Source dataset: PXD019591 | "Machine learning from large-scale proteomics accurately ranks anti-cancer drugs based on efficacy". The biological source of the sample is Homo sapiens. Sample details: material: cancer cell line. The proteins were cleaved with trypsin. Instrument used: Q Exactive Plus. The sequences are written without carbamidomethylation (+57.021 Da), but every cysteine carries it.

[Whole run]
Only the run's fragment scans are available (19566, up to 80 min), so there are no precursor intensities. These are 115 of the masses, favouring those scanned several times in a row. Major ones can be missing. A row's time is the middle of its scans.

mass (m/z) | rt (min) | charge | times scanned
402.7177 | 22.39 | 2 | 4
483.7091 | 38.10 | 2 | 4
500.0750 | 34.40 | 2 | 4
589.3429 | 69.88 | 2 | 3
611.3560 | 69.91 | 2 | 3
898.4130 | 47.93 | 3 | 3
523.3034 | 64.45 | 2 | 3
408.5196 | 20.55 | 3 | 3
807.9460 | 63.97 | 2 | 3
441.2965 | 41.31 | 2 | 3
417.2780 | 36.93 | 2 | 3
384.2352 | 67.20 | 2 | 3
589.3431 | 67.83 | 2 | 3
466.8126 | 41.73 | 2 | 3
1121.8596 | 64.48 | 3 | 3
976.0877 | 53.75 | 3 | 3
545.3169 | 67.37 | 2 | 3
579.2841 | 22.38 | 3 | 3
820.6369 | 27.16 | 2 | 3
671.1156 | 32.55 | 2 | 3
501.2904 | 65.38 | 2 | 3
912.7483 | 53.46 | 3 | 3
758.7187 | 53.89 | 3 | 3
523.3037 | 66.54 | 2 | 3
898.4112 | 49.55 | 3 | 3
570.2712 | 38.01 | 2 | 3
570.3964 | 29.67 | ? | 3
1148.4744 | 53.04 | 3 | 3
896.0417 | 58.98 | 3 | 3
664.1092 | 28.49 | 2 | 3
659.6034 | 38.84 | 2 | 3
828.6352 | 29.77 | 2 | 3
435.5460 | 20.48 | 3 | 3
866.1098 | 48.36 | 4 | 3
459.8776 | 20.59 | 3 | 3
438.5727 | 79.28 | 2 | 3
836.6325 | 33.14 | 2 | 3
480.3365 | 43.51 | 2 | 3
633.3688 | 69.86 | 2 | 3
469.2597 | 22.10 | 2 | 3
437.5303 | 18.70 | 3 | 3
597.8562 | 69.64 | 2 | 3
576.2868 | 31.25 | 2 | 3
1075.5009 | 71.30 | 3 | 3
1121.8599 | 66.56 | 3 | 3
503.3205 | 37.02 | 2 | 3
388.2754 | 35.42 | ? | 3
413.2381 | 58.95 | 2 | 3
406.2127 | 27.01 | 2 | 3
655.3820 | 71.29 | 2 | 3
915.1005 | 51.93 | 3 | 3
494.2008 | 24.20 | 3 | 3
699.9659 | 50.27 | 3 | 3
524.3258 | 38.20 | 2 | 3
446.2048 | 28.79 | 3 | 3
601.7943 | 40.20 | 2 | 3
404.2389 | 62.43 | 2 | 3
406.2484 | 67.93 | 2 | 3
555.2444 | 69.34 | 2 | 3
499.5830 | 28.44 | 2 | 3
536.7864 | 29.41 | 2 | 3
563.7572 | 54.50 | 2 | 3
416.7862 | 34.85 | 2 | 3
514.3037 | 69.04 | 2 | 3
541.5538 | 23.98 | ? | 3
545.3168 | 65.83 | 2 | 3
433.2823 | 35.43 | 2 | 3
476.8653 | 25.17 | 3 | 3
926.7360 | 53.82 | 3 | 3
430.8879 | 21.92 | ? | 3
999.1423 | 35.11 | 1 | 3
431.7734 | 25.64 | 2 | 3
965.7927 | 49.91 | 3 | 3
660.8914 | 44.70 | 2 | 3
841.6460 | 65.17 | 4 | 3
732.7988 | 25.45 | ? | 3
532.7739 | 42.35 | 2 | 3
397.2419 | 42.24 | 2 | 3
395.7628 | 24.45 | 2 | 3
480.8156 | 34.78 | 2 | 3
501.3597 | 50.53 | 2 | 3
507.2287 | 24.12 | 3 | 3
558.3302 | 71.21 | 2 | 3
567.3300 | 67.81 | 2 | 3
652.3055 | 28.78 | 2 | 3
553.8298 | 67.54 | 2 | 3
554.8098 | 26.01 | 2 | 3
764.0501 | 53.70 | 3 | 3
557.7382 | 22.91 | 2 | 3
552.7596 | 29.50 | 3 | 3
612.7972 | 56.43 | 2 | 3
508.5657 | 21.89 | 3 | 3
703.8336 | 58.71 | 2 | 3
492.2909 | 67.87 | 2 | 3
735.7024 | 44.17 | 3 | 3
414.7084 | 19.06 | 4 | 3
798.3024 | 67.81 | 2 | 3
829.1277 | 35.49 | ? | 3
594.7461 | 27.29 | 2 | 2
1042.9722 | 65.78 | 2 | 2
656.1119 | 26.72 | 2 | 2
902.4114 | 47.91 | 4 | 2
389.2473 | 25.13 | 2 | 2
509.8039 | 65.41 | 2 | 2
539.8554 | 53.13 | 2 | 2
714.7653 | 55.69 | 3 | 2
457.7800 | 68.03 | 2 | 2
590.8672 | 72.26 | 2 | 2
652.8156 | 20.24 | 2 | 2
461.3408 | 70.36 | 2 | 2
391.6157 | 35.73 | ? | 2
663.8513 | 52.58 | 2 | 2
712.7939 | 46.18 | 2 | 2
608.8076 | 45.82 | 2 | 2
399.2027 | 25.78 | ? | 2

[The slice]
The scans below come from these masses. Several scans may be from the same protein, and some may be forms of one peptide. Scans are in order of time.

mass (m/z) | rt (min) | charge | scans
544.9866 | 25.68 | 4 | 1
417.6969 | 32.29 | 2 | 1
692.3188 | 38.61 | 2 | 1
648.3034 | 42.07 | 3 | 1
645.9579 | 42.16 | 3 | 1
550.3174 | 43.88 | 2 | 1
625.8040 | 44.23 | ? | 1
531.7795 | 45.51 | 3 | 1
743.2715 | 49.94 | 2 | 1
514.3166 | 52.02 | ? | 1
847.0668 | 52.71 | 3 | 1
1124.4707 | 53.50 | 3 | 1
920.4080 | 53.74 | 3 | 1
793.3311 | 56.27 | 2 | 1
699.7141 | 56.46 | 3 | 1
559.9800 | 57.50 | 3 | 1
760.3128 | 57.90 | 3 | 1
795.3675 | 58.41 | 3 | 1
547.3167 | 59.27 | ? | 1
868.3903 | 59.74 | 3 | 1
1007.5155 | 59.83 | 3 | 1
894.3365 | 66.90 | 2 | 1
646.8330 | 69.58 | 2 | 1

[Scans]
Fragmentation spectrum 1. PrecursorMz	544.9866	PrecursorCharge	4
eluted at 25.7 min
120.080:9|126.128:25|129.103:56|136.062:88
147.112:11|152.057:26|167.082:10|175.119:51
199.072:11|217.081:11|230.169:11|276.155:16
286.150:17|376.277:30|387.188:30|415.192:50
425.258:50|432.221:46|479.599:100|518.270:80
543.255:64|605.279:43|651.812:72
Candidates:
1) REEQTDT[+79.9663]SDGESVTHHIR | 0.40
2) REEQTDTS[+79.9663]DGESVTHHIR | 0.30
3) REEQT[+79.9663]DTSDGESVTHHIR | 0.15
4) something unlisted | 0.15
Same sequence; the site is what is uncertain.
Peaks accounted for under the best match:
* 518.270 = y9++
* 543.255 = b4+
* 175.119 = y1+
* 415.192 = b3+
* 425.258 = y3+
* 286.150 = b2+

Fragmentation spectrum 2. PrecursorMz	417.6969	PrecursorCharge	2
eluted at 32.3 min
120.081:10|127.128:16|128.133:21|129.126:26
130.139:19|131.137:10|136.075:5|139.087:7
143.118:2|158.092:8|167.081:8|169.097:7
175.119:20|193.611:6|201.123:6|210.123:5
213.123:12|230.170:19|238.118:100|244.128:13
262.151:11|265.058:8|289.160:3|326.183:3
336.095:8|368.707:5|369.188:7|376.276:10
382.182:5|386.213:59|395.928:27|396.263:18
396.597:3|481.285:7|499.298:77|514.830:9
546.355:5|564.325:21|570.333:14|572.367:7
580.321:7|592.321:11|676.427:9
Candidates:
1) S[+79.9663]PALPGGR | 0.99
Peaks accounted for:
* 238.118 = b3-H3PO4+
* 499.298 = y5+
* 386.213 = y4+
* 175.119 = y1+
* 570.333 = y6+
* 167.081 = b2-H3PO4+
* 265.058 = b2+
* 158.092 = y1-NH3+
* 336.095 = b3+
* 369.188 = y4-NH3+
* 169.097 = int(PA)
* 193.611 = y4++
* 368.707 = precursor-H3PO4++
* 289.160 = y3+

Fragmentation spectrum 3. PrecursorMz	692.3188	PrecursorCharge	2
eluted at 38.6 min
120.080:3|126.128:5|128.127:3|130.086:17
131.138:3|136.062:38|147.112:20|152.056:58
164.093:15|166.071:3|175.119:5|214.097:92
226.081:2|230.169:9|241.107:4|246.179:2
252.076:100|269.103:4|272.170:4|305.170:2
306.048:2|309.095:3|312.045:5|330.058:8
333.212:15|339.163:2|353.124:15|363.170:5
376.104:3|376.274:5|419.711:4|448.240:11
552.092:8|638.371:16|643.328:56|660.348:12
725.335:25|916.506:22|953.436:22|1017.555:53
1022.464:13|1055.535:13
Candidates: unknown

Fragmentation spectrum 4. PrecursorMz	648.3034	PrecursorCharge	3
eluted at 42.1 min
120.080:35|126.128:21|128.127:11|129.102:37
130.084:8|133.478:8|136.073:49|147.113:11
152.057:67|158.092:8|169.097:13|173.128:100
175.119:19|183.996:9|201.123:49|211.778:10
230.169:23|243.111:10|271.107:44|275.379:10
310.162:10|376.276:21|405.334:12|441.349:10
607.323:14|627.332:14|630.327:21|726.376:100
Candidates: no confident match

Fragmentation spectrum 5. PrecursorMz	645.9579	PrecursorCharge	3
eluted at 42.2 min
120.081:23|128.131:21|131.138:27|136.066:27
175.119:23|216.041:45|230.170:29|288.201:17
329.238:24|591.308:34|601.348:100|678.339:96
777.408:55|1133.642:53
Candidates:
1) S[+79.9663]QERPGNFYVSSESIR | 0.70
2) SQERPGNFY[+79.9663]VSSESIR | 0.15
Same sequence; the site is what is uncertain.
Peaks accounted for under the best match:
* 678.339 = y6+
* 777.408 = y7+
* 591.308 = y5+
* 175.119 = y1+
* 120.081 = imm F
* 288.201 = y2+

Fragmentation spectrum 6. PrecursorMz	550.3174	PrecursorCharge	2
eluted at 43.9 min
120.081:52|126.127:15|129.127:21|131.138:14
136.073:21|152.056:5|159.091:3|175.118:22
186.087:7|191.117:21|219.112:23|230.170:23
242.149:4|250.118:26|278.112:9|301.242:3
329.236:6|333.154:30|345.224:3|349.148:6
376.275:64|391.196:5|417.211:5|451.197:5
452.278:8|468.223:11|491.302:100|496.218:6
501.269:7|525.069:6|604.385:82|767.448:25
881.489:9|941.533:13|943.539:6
Candidates: unknown

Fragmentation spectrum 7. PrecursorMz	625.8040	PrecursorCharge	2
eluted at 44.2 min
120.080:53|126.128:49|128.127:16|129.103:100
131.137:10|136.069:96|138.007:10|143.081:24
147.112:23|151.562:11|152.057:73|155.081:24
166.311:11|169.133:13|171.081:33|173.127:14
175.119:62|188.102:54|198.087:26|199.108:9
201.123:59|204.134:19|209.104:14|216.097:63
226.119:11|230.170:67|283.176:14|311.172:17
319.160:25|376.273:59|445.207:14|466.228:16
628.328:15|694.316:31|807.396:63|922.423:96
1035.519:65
Candidates:
1) NTIDINNFDGK | 0.99
Peaks accounted for:
* 129.103 = y1-H2O+
* 922.423 = y8+
* 807.396 = y7+
* 216.097 = b2+
* 188.102 = a2+
* 120.080 = imm F
* 694.316 = y6+
* 198.087 = b2-H2O+
* 319.160 = y3+
* 147.112 = y1+
* 204.134 = y2+
* 311.172 = b3-H2O+
* 466.228 = y4+

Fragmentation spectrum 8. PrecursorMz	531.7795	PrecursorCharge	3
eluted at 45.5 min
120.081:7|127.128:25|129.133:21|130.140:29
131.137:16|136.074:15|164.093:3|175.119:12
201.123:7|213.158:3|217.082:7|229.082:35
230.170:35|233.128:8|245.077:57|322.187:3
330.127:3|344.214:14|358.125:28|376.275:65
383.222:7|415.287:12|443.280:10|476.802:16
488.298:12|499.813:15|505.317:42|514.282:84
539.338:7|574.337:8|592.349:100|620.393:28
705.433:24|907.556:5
Candidates: not identified

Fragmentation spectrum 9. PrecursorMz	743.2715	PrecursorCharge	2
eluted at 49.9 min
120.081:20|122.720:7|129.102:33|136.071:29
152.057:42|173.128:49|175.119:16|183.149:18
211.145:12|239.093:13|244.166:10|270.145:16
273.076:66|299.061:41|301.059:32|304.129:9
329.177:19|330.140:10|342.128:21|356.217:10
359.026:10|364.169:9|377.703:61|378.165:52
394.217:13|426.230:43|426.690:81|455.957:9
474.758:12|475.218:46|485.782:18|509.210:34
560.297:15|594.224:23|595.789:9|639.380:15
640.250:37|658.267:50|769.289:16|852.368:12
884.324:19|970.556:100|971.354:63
Candidates:
1) SLS[+79.9663]FSDEMSSCR | 0.80
2) S[+79.9663]LSFSDEMSSCR | 0.15
Same sequence; the site is what is uncertain.
Peaks accounted for under the best match:
* 971.354 = y8+
* 173.128 = a2+
* 640.250 = y5+
* 509.210 = y4+
* 594.224 = y10-H3PO4++
* 120.081 = imm F
* 884.324 = y7+
* 175.119 = y1+
* 769.289 = y6+
* 270.145 = b3-H3PO4+

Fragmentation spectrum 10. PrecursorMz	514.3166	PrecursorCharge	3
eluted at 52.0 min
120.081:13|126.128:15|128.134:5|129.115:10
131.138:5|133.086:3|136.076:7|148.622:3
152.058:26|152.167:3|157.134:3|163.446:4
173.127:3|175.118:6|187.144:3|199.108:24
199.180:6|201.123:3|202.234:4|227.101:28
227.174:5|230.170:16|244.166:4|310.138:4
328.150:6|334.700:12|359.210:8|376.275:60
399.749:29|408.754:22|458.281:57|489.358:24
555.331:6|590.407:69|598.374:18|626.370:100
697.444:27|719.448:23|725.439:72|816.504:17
Candidates: no confident match

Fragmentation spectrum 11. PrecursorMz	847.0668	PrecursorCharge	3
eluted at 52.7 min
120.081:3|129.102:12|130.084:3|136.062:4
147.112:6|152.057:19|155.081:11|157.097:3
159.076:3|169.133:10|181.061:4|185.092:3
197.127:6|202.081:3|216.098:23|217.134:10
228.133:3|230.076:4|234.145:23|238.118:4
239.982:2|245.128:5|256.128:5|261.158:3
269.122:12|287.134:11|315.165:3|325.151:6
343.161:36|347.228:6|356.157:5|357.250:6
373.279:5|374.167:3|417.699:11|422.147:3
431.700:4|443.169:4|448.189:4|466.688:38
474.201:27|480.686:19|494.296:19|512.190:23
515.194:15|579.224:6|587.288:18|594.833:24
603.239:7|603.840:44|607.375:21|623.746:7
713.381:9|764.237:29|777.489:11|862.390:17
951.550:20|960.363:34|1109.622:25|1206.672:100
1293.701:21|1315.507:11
Candidates:
1) SM[+15.9949]AHS[+79.9663]PGPVSQASPGTSSAVLFLSK | 0.98
Peaks accounted for:
* 1206.672 = y12+
* 603.840 = y12++
* 343.161 = int(SPGT)
* 960.363 = b9+
* 764.237 = b7+
* 1109.622 = y11+
* 594.833 = y12-H2O++
* 216.098 = int(SQ)
* 234.145 = y2+
* 512.190 = b5-H3PO4+
* 607.375 = y5+
* 1293.701 = y13+
* 951.550 = y9+
* 480.686 = b9++
* 494.296 = y4+
* 862.390 = b9-H3PO4+
* 515.194 = b10-H2O++
* 129.102 = y1-H2O+
* 269.122 = int(SQA-H2O)
* 777.489 = y7+
* 155.081 = int(PG)
* 287.134 = int(SQA)
* 1315.507 = b13-H2O+
* 169.133 = int(PV-CO)
* 623.746 = b12++
* 579.224 = b11-H2O++
* 197.127 = int(PV)
* 347.228 = y3+
* 147.112 = y1+
* 256.128 = int(ASP)
* 443.169 = b4+
* 238.118 = int(ASP-H2O)
* 431.700 = b9-H3PO4++
* 159.076 = int(AS)
* 374.167 = int(SQAS)
* 315.165 = int(VSQ)
* 422.147 = b8-H2O++
* 185.092 = int(SP)
* 130.084 = y1-NH3+
* 120.081 = imm F
* 261.158 = int(LF)
* 157.097 = int(SP-CO)

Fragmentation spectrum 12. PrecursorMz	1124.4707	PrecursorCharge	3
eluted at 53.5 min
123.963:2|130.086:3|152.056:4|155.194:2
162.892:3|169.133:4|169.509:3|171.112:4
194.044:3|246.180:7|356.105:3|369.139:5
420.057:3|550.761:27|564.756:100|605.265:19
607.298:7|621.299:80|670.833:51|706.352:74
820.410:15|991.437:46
Candidates: unassigned

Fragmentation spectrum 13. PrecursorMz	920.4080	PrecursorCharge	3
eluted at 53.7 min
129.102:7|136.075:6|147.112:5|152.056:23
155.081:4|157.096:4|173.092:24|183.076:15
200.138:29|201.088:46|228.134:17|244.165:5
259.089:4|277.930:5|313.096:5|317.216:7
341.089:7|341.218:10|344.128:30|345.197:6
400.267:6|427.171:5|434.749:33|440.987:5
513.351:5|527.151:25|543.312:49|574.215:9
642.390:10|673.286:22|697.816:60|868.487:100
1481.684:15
Candidates:
1) EALPMDTEVYESPY[+79.9663]ADPEEIRPK | 0.85
2) something unlisted | 0.15
Peaks accounted for:
* 868.487 = y7+
* 697.816 = y11++
* 201.088 = b2+
* 434.749 = y7++
* 344.128 = int(PMD)
* 527.151 = int(PY[+79.9663]AD)
* 173.092 = a2+
* 673.286 = int(PMDTEV)
* 183.076 = b2-H2O+
* 1481.684 = y12+
* 642.390 = y5+
* 574.215 = int(PMDTE)
* 129.102 = y1-H2O+
* 341.089 = int(PY[+79.9663])
* 400.267 = y3+
* 136.075 = imm Y
* 313.096 = int(PY[+79.9663]-CO)
* 513.351 = y4+
* 244.165 = y2+
* 147.112 = y1+

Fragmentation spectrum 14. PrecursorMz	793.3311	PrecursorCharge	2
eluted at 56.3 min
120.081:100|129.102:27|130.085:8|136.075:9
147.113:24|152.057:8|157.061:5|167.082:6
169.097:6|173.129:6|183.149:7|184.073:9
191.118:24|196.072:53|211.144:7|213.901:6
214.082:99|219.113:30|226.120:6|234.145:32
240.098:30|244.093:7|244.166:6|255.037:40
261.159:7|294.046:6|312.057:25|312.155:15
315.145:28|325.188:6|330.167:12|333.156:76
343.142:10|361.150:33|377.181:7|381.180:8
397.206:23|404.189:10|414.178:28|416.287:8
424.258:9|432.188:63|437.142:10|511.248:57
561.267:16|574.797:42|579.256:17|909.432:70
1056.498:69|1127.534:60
Candidates:
1) SS[+79.9663]GFAFDPSVNYSK | 0.65
2) S[+79.9663]SGFAFDPSVNYSK | 0.30
Same sequence; the site is what is uncertain.
Peaks accounted for under the best match:
* 120.081 = imm F
* 214.082 = b3-H3PO4+
* 909.432 = y8+
* 1056.498 = y9+
* 432.188 = b5-H3PO4+
* 1127.534 = y10+
* 511.248 = y4+
* 255.037 = b2+
* 361.150 = b4-H3PO4+
* 234.145 = y2+
* 219.113 = int(FA)
* 129.102 = y1-H2O+
* 312.057 = b3+
* 147.113 = y1+
* 191.118 = int(FA-CO)
* 397.206 = y3+
* 579.256 = b6-H3PO4+
* 561.267 = int(PSVNY)
* 136.075 = imm Y
* 130.085 = y1-NH3+
* 377.181 = int(VNY)
* 294.046 = b3-H2O+
* 157.061 = b2-H3PO4+

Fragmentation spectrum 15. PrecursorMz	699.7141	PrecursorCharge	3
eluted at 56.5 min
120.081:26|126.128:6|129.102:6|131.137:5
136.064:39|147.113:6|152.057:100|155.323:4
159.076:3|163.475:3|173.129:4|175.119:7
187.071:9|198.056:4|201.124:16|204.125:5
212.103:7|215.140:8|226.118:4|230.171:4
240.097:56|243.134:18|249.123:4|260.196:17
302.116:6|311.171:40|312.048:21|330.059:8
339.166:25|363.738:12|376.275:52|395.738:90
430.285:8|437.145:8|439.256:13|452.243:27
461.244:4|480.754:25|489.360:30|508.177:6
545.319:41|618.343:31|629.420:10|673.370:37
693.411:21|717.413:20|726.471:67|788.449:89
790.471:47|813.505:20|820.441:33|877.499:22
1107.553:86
Candidates: unassigned

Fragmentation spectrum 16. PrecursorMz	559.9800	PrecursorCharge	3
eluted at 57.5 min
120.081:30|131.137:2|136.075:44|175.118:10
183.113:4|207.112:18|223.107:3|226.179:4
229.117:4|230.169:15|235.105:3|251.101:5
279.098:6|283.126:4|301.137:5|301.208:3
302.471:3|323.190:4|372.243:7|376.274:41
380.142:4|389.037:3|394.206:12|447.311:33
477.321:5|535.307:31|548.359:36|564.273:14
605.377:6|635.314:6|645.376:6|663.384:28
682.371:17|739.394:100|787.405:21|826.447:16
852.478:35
Candidates: unknown

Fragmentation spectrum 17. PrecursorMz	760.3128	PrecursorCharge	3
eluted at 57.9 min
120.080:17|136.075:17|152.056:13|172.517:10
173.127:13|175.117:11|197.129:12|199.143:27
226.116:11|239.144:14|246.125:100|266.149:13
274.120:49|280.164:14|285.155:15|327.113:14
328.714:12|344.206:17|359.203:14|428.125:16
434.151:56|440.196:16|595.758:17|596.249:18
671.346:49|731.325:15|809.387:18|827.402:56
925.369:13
Candidates:
1) CICPSLPYS[+79.9663]PVSS[+79.9663]PQSSPR | 0.75
2) CICPSLPYS[+79.9663]PVS[+79.9663]SPQSSPR | 0.05
3) something unlisted | 0.20
Same sequence; the site is what is uncertain.
Peaks accounted for under the best match:
* 246.125 = a2+
* 434.151 = b3+
* 827.402 = y8-H3PO4+
* 274.120 = b2+
* 671.346 = y6+
* 136.075 = imm Y
* 595.758 = y11-H3PO4++
* 731.325 = b6+
* 359.203 = y3+
* 925.369 = y8+
* 197.129 = int(PV)
* 175.117 = y1+
* 226.116 = int(PQ)

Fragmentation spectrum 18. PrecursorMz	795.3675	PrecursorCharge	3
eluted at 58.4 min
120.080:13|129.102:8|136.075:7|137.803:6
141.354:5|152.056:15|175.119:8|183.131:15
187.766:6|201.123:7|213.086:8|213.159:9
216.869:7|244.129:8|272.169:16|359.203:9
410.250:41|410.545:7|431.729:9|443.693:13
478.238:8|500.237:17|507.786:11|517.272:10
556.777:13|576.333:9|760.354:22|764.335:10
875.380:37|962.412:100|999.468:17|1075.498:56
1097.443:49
Candidates:
1) GRLT[+79.9663]PS[+79.9663]PDIIVLSDNEASSPR | 0.99
Peaks accounted for:
* 962.412 = y9+
* 1075.498 = y10+
* 1097.443 = b9+
* 410.250 = b4-H3PO4+
* 875.380 = y8+
* 760.354 = y7+
* 999.468 = b9-H3PO4+
* 500.237 = y5-NH3+
* 272.169 = y2+
* 443.693 = b8-H3PO4++
* 556.777 = b10-H3PO4++
* 517.272 = y5+
* 359.203 = y3+
* 213.159 = int(IV)
* 175.119 = y1+
* 213.086 = int(PD)
* 201.123 = int(LS)

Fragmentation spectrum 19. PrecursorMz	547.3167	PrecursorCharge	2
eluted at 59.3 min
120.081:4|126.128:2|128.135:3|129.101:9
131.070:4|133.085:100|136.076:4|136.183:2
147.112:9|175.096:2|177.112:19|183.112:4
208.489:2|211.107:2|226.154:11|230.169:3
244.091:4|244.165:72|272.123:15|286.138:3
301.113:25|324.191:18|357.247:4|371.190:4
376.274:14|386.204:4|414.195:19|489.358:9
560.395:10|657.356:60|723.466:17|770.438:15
Candidates:
1) [-17.0265]-QVLLGDQIPK | 0.99
Peaks accounted for:
* 244.165 = y2+
* 657.356 = y6+
* 301.113 = int(GDQ)
* 414.195 = int(LGDQ)
* 324.191 = b3+
* 770.438 = y7+
* 226.154 = y2-H2O+
* 129.101 = y1-H2O+
* 147.112 = y1+
* 357.247 = y3+
* 183.112 = a2+
* 286.138 = int(LGD)
* 211.107 = b2+

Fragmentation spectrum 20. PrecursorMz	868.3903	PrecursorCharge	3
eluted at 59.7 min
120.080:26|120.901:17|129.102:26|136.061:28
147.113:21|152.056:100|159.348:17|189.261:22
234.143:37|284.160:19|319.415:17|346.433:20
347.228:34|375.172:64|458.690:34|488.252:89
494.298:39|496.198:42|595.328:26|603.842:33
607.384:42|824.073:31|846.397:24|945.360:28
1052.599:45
Compared with scan 11, this peptide measures about 63.97 Da heavier. The peaks in common include scan 11's y1+, y2+, y3+, y4+, y5+ and y12++.
Candidates:
1) SMAHS[+79.9663]PGPVSQAS[+79.9663]PGTSSAVLFLSK | 0.55
2) S[+79.9663]MAHSPGPVSQAS[+79.9663]PGTSSAVLFLSK | 0.15
3) SMAHS[+79.9663]PGPVS[+79.9663]QASPGTSSAVLFLSK | 0.05
4) something unlisted | 0.25
Same sequence; the site is what is uncertain.
Peaks accounted for under the best match:
* 1052.599 = y10+
* 496.198 = b5-H3PO4+
* 607.384 = y5+
* 494.298 = y4+
* 234.143 = y2+
* 347.228 = y3+
* 603.842 = y12++
* 595.328 = y12-NH3++
* 129.102 = y1-H2O+
* 120.080 = imm F
* 846.397 = b9-H3PO4+
* 147.113 = y1+
* 284.160 = int(PVS)

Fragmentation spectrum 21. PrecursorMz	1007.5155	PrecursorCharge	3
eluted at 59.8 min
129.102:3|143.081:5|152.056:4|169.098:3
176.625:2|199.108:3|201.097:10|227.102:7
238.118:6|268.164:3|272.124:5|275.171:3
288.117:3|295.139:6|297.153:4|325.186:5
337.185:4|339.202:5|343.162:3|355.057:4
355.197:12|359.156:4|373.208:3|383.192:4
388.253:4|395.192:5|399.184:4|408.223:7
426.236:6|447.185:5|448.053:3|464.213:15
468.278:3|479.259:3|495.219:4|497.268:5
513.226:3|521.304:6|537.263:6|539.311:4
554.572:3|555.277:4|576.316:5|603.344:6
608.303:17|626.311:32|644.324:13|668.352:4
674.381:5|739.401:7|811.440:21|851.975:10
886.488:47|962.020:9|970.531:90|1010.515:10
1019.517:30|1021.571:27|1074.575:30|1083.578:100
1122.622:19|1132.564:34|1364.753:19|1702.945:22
Candidates:
1) AAESLTAIPEPAS[+79.9663]PQLLETPIHASQIQK | 0.99
Peaks accounted for:
* 1083.578 = y20-H3PO4++
* 970.531 = y18-H3PO4++
* 886.488 = y16-H3PO4++
* 1132.564 = y20++
* 626.311 = b7-H2O+
* 1019.517 = y18++
* 1021.571 = y9+
* 1702.945 = y15+
* 811.440 = y7+
* 1364.753 = y12+
* 1122.622 = y10+
* 644.324 = b7+
* 851.975 = y15++
* 1010.515 = y18-H2O++
* 739.401 = b8-H2O+
* 227.102 = int(PE)
* 603.344 = y5+
* 674.381 = y6+
* 143.081 = b2+
* 272.124 = b3+
* 395.192 = int(PEPA)
* 339.202 = int(PQL)
* 555.277 = b6-H2O+
* 359.156 = b4+
* 388.253 = y3+
* 288.117 = int(AES)
* 129.102 = y1-H2O+
* 199.108 = int(TP)
* 373.208 = int(SLTA)
* 169.098 = int(PA)
* 275.171 = y2+

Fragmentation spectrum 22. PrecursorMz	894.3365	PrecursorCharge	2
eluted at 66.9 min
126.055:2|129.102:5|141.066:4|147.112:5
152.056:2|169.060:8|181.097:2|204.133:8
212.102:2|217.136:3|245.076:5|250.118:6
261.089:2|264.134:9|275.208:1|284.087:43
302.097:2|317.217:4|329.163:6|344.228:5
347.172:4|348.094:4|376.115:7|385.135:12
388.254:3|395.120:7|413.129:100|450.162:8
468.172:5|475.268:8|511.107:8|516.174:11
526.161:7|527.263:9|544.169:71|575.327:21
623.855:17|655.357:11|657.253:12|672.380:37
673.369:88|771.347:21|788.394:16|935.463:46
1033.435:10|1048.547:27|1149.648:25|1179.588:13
Candidates:
1) [+42.0106]-S[+79.9663]GDEMIFDPTMS[+79.9663]KK | 0.95
Peaks accounted for:
* 413.129 = b4-H3PO4+
* 673.369 = y6-H3PO4+
* 544.169 = b5-H3PO4+
* 935.463 = y8-H3PO4+
* 284.087 = b3-H3PO4+
* 1048.547 = y9-H3PO4+
* 771.347 = y6+
* 788.394 = y7-H3PO4+
* 1179.588 = y10-H3PO4+
* 657.253 = b6-H3PO4+
* 1033.435 = y8+
* 511.107 = b4+
* 169.060 = b2-H3PO4+
* 475.268 = y4-H3PO4+
* 376.115 = int(DEM)
* 245.076 = int(DE)
* 129.102 = y1-H2O+
* 344.228 = y3-H3PO4+
* 147.112 = y1+
* 302.097 = int(GDE)
* 261.089 = int(EM)
* 275.208 = y2+

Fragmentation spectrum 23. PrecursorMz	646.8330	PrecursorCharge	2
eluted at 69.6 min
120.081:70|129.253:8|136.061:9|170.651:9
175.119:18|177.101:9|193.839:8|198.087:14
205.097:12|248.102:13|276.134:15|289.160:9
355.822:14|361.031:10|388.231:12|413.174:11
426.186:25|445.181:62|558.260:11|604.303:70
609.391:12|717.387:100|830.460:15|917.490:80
Candidates:
1) FQKQ[+0.9840]ALEASNR | 0.80
2) FQ[+0.9840]KQALEASNR | 0.05
Same sequence; the site is what is uncertain.
Peaks accounted for under the best match:
* 717.387 = b6+
* 917.490 = b8+
* 120.081 = imm F
* 604.303 = b5+
* 175.119 = y1+
* 276.134 = b2+
* 558.260 = y5-H2O+
* 289.160 = y2+

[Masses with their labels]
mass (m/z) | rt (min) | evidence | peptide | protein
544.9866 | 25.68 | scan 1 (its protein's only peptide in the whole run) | REEQTDT[+79.9663]SDGESVTHHIR (site uncertain) | GNL1 (rests on one peptide)
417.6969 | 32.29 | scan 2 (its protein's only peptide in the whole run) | S[+79.9663]PALPGGR | MEFV (rests on one peptide)
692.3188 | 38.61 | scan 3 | unknown | -
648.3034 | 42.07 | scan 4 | unknown | -
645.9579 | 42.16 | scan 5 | S[+79.9663]QERPGNFYVSSESIR (site uncertain) | PIK3AP1
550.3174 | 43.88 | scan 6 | unknown | -
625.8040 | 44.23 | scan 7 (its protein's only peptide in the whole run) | NTIDINNFDGK | BTAF1 (rests on one peptide)
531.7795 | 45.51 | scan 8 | unknown | -
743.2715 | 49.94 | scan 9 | SLS[+79.9663]FSDEMSSCR (site uncertain) | FAM53B
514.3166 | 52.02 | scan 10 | unknown | -
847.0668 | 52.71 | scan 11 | SM[+15.9949]AHS[+79.9663]PGPVSQASPGTSSAVLFLSK | MICAL1
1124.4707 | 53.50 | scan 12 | unknown | -
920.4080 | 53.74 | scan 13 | EALPMDTEVYESPY[+79.9663]ADPEEIRPK | SYK
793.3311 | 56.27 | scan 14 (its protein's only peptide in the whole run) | SS[+79.9663]GFAFDPSVNYSK (site uncertain) | TRIM22 (rests on one peptide)
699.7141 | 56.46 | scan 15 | unknown | -
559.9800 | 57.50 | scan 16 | unknown | -
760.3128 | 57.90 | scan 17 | CICPSLPYS[+79.9663]PVSS[+79.9663]PQSSPR (site uncertain) | CAMKK2
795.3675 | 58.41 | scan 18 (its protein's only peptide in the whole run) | GRLT[+79.9663]PS[+79.9663]PDIIVLSDNEASSPR | GATAD2B (rests on one peptide)
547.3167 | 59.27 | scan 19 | [-17.0265]-QVLLGDQIPK | PSMB6
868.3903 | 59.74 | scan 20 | SMAHS[+79.9663]PGPVSQAS[+79.9663]PGTSSAVLFLSK (uncertain) | MICAL1, if the peptide is right
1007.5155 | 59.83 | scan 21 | AAESLTAIPEPAS[+79.9663]PQLLETPIHASQIQK | MDC1
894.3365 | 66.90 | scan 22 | [+42.0106]-S[+79.9663]GDEMIFDPTMS[+79.9663]KK | EIF2S2
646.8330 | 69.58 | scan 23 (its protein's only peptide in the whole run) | FQKQ[+0.9840]ALEASNR (site uncertain) | DSP (rests on one peptide)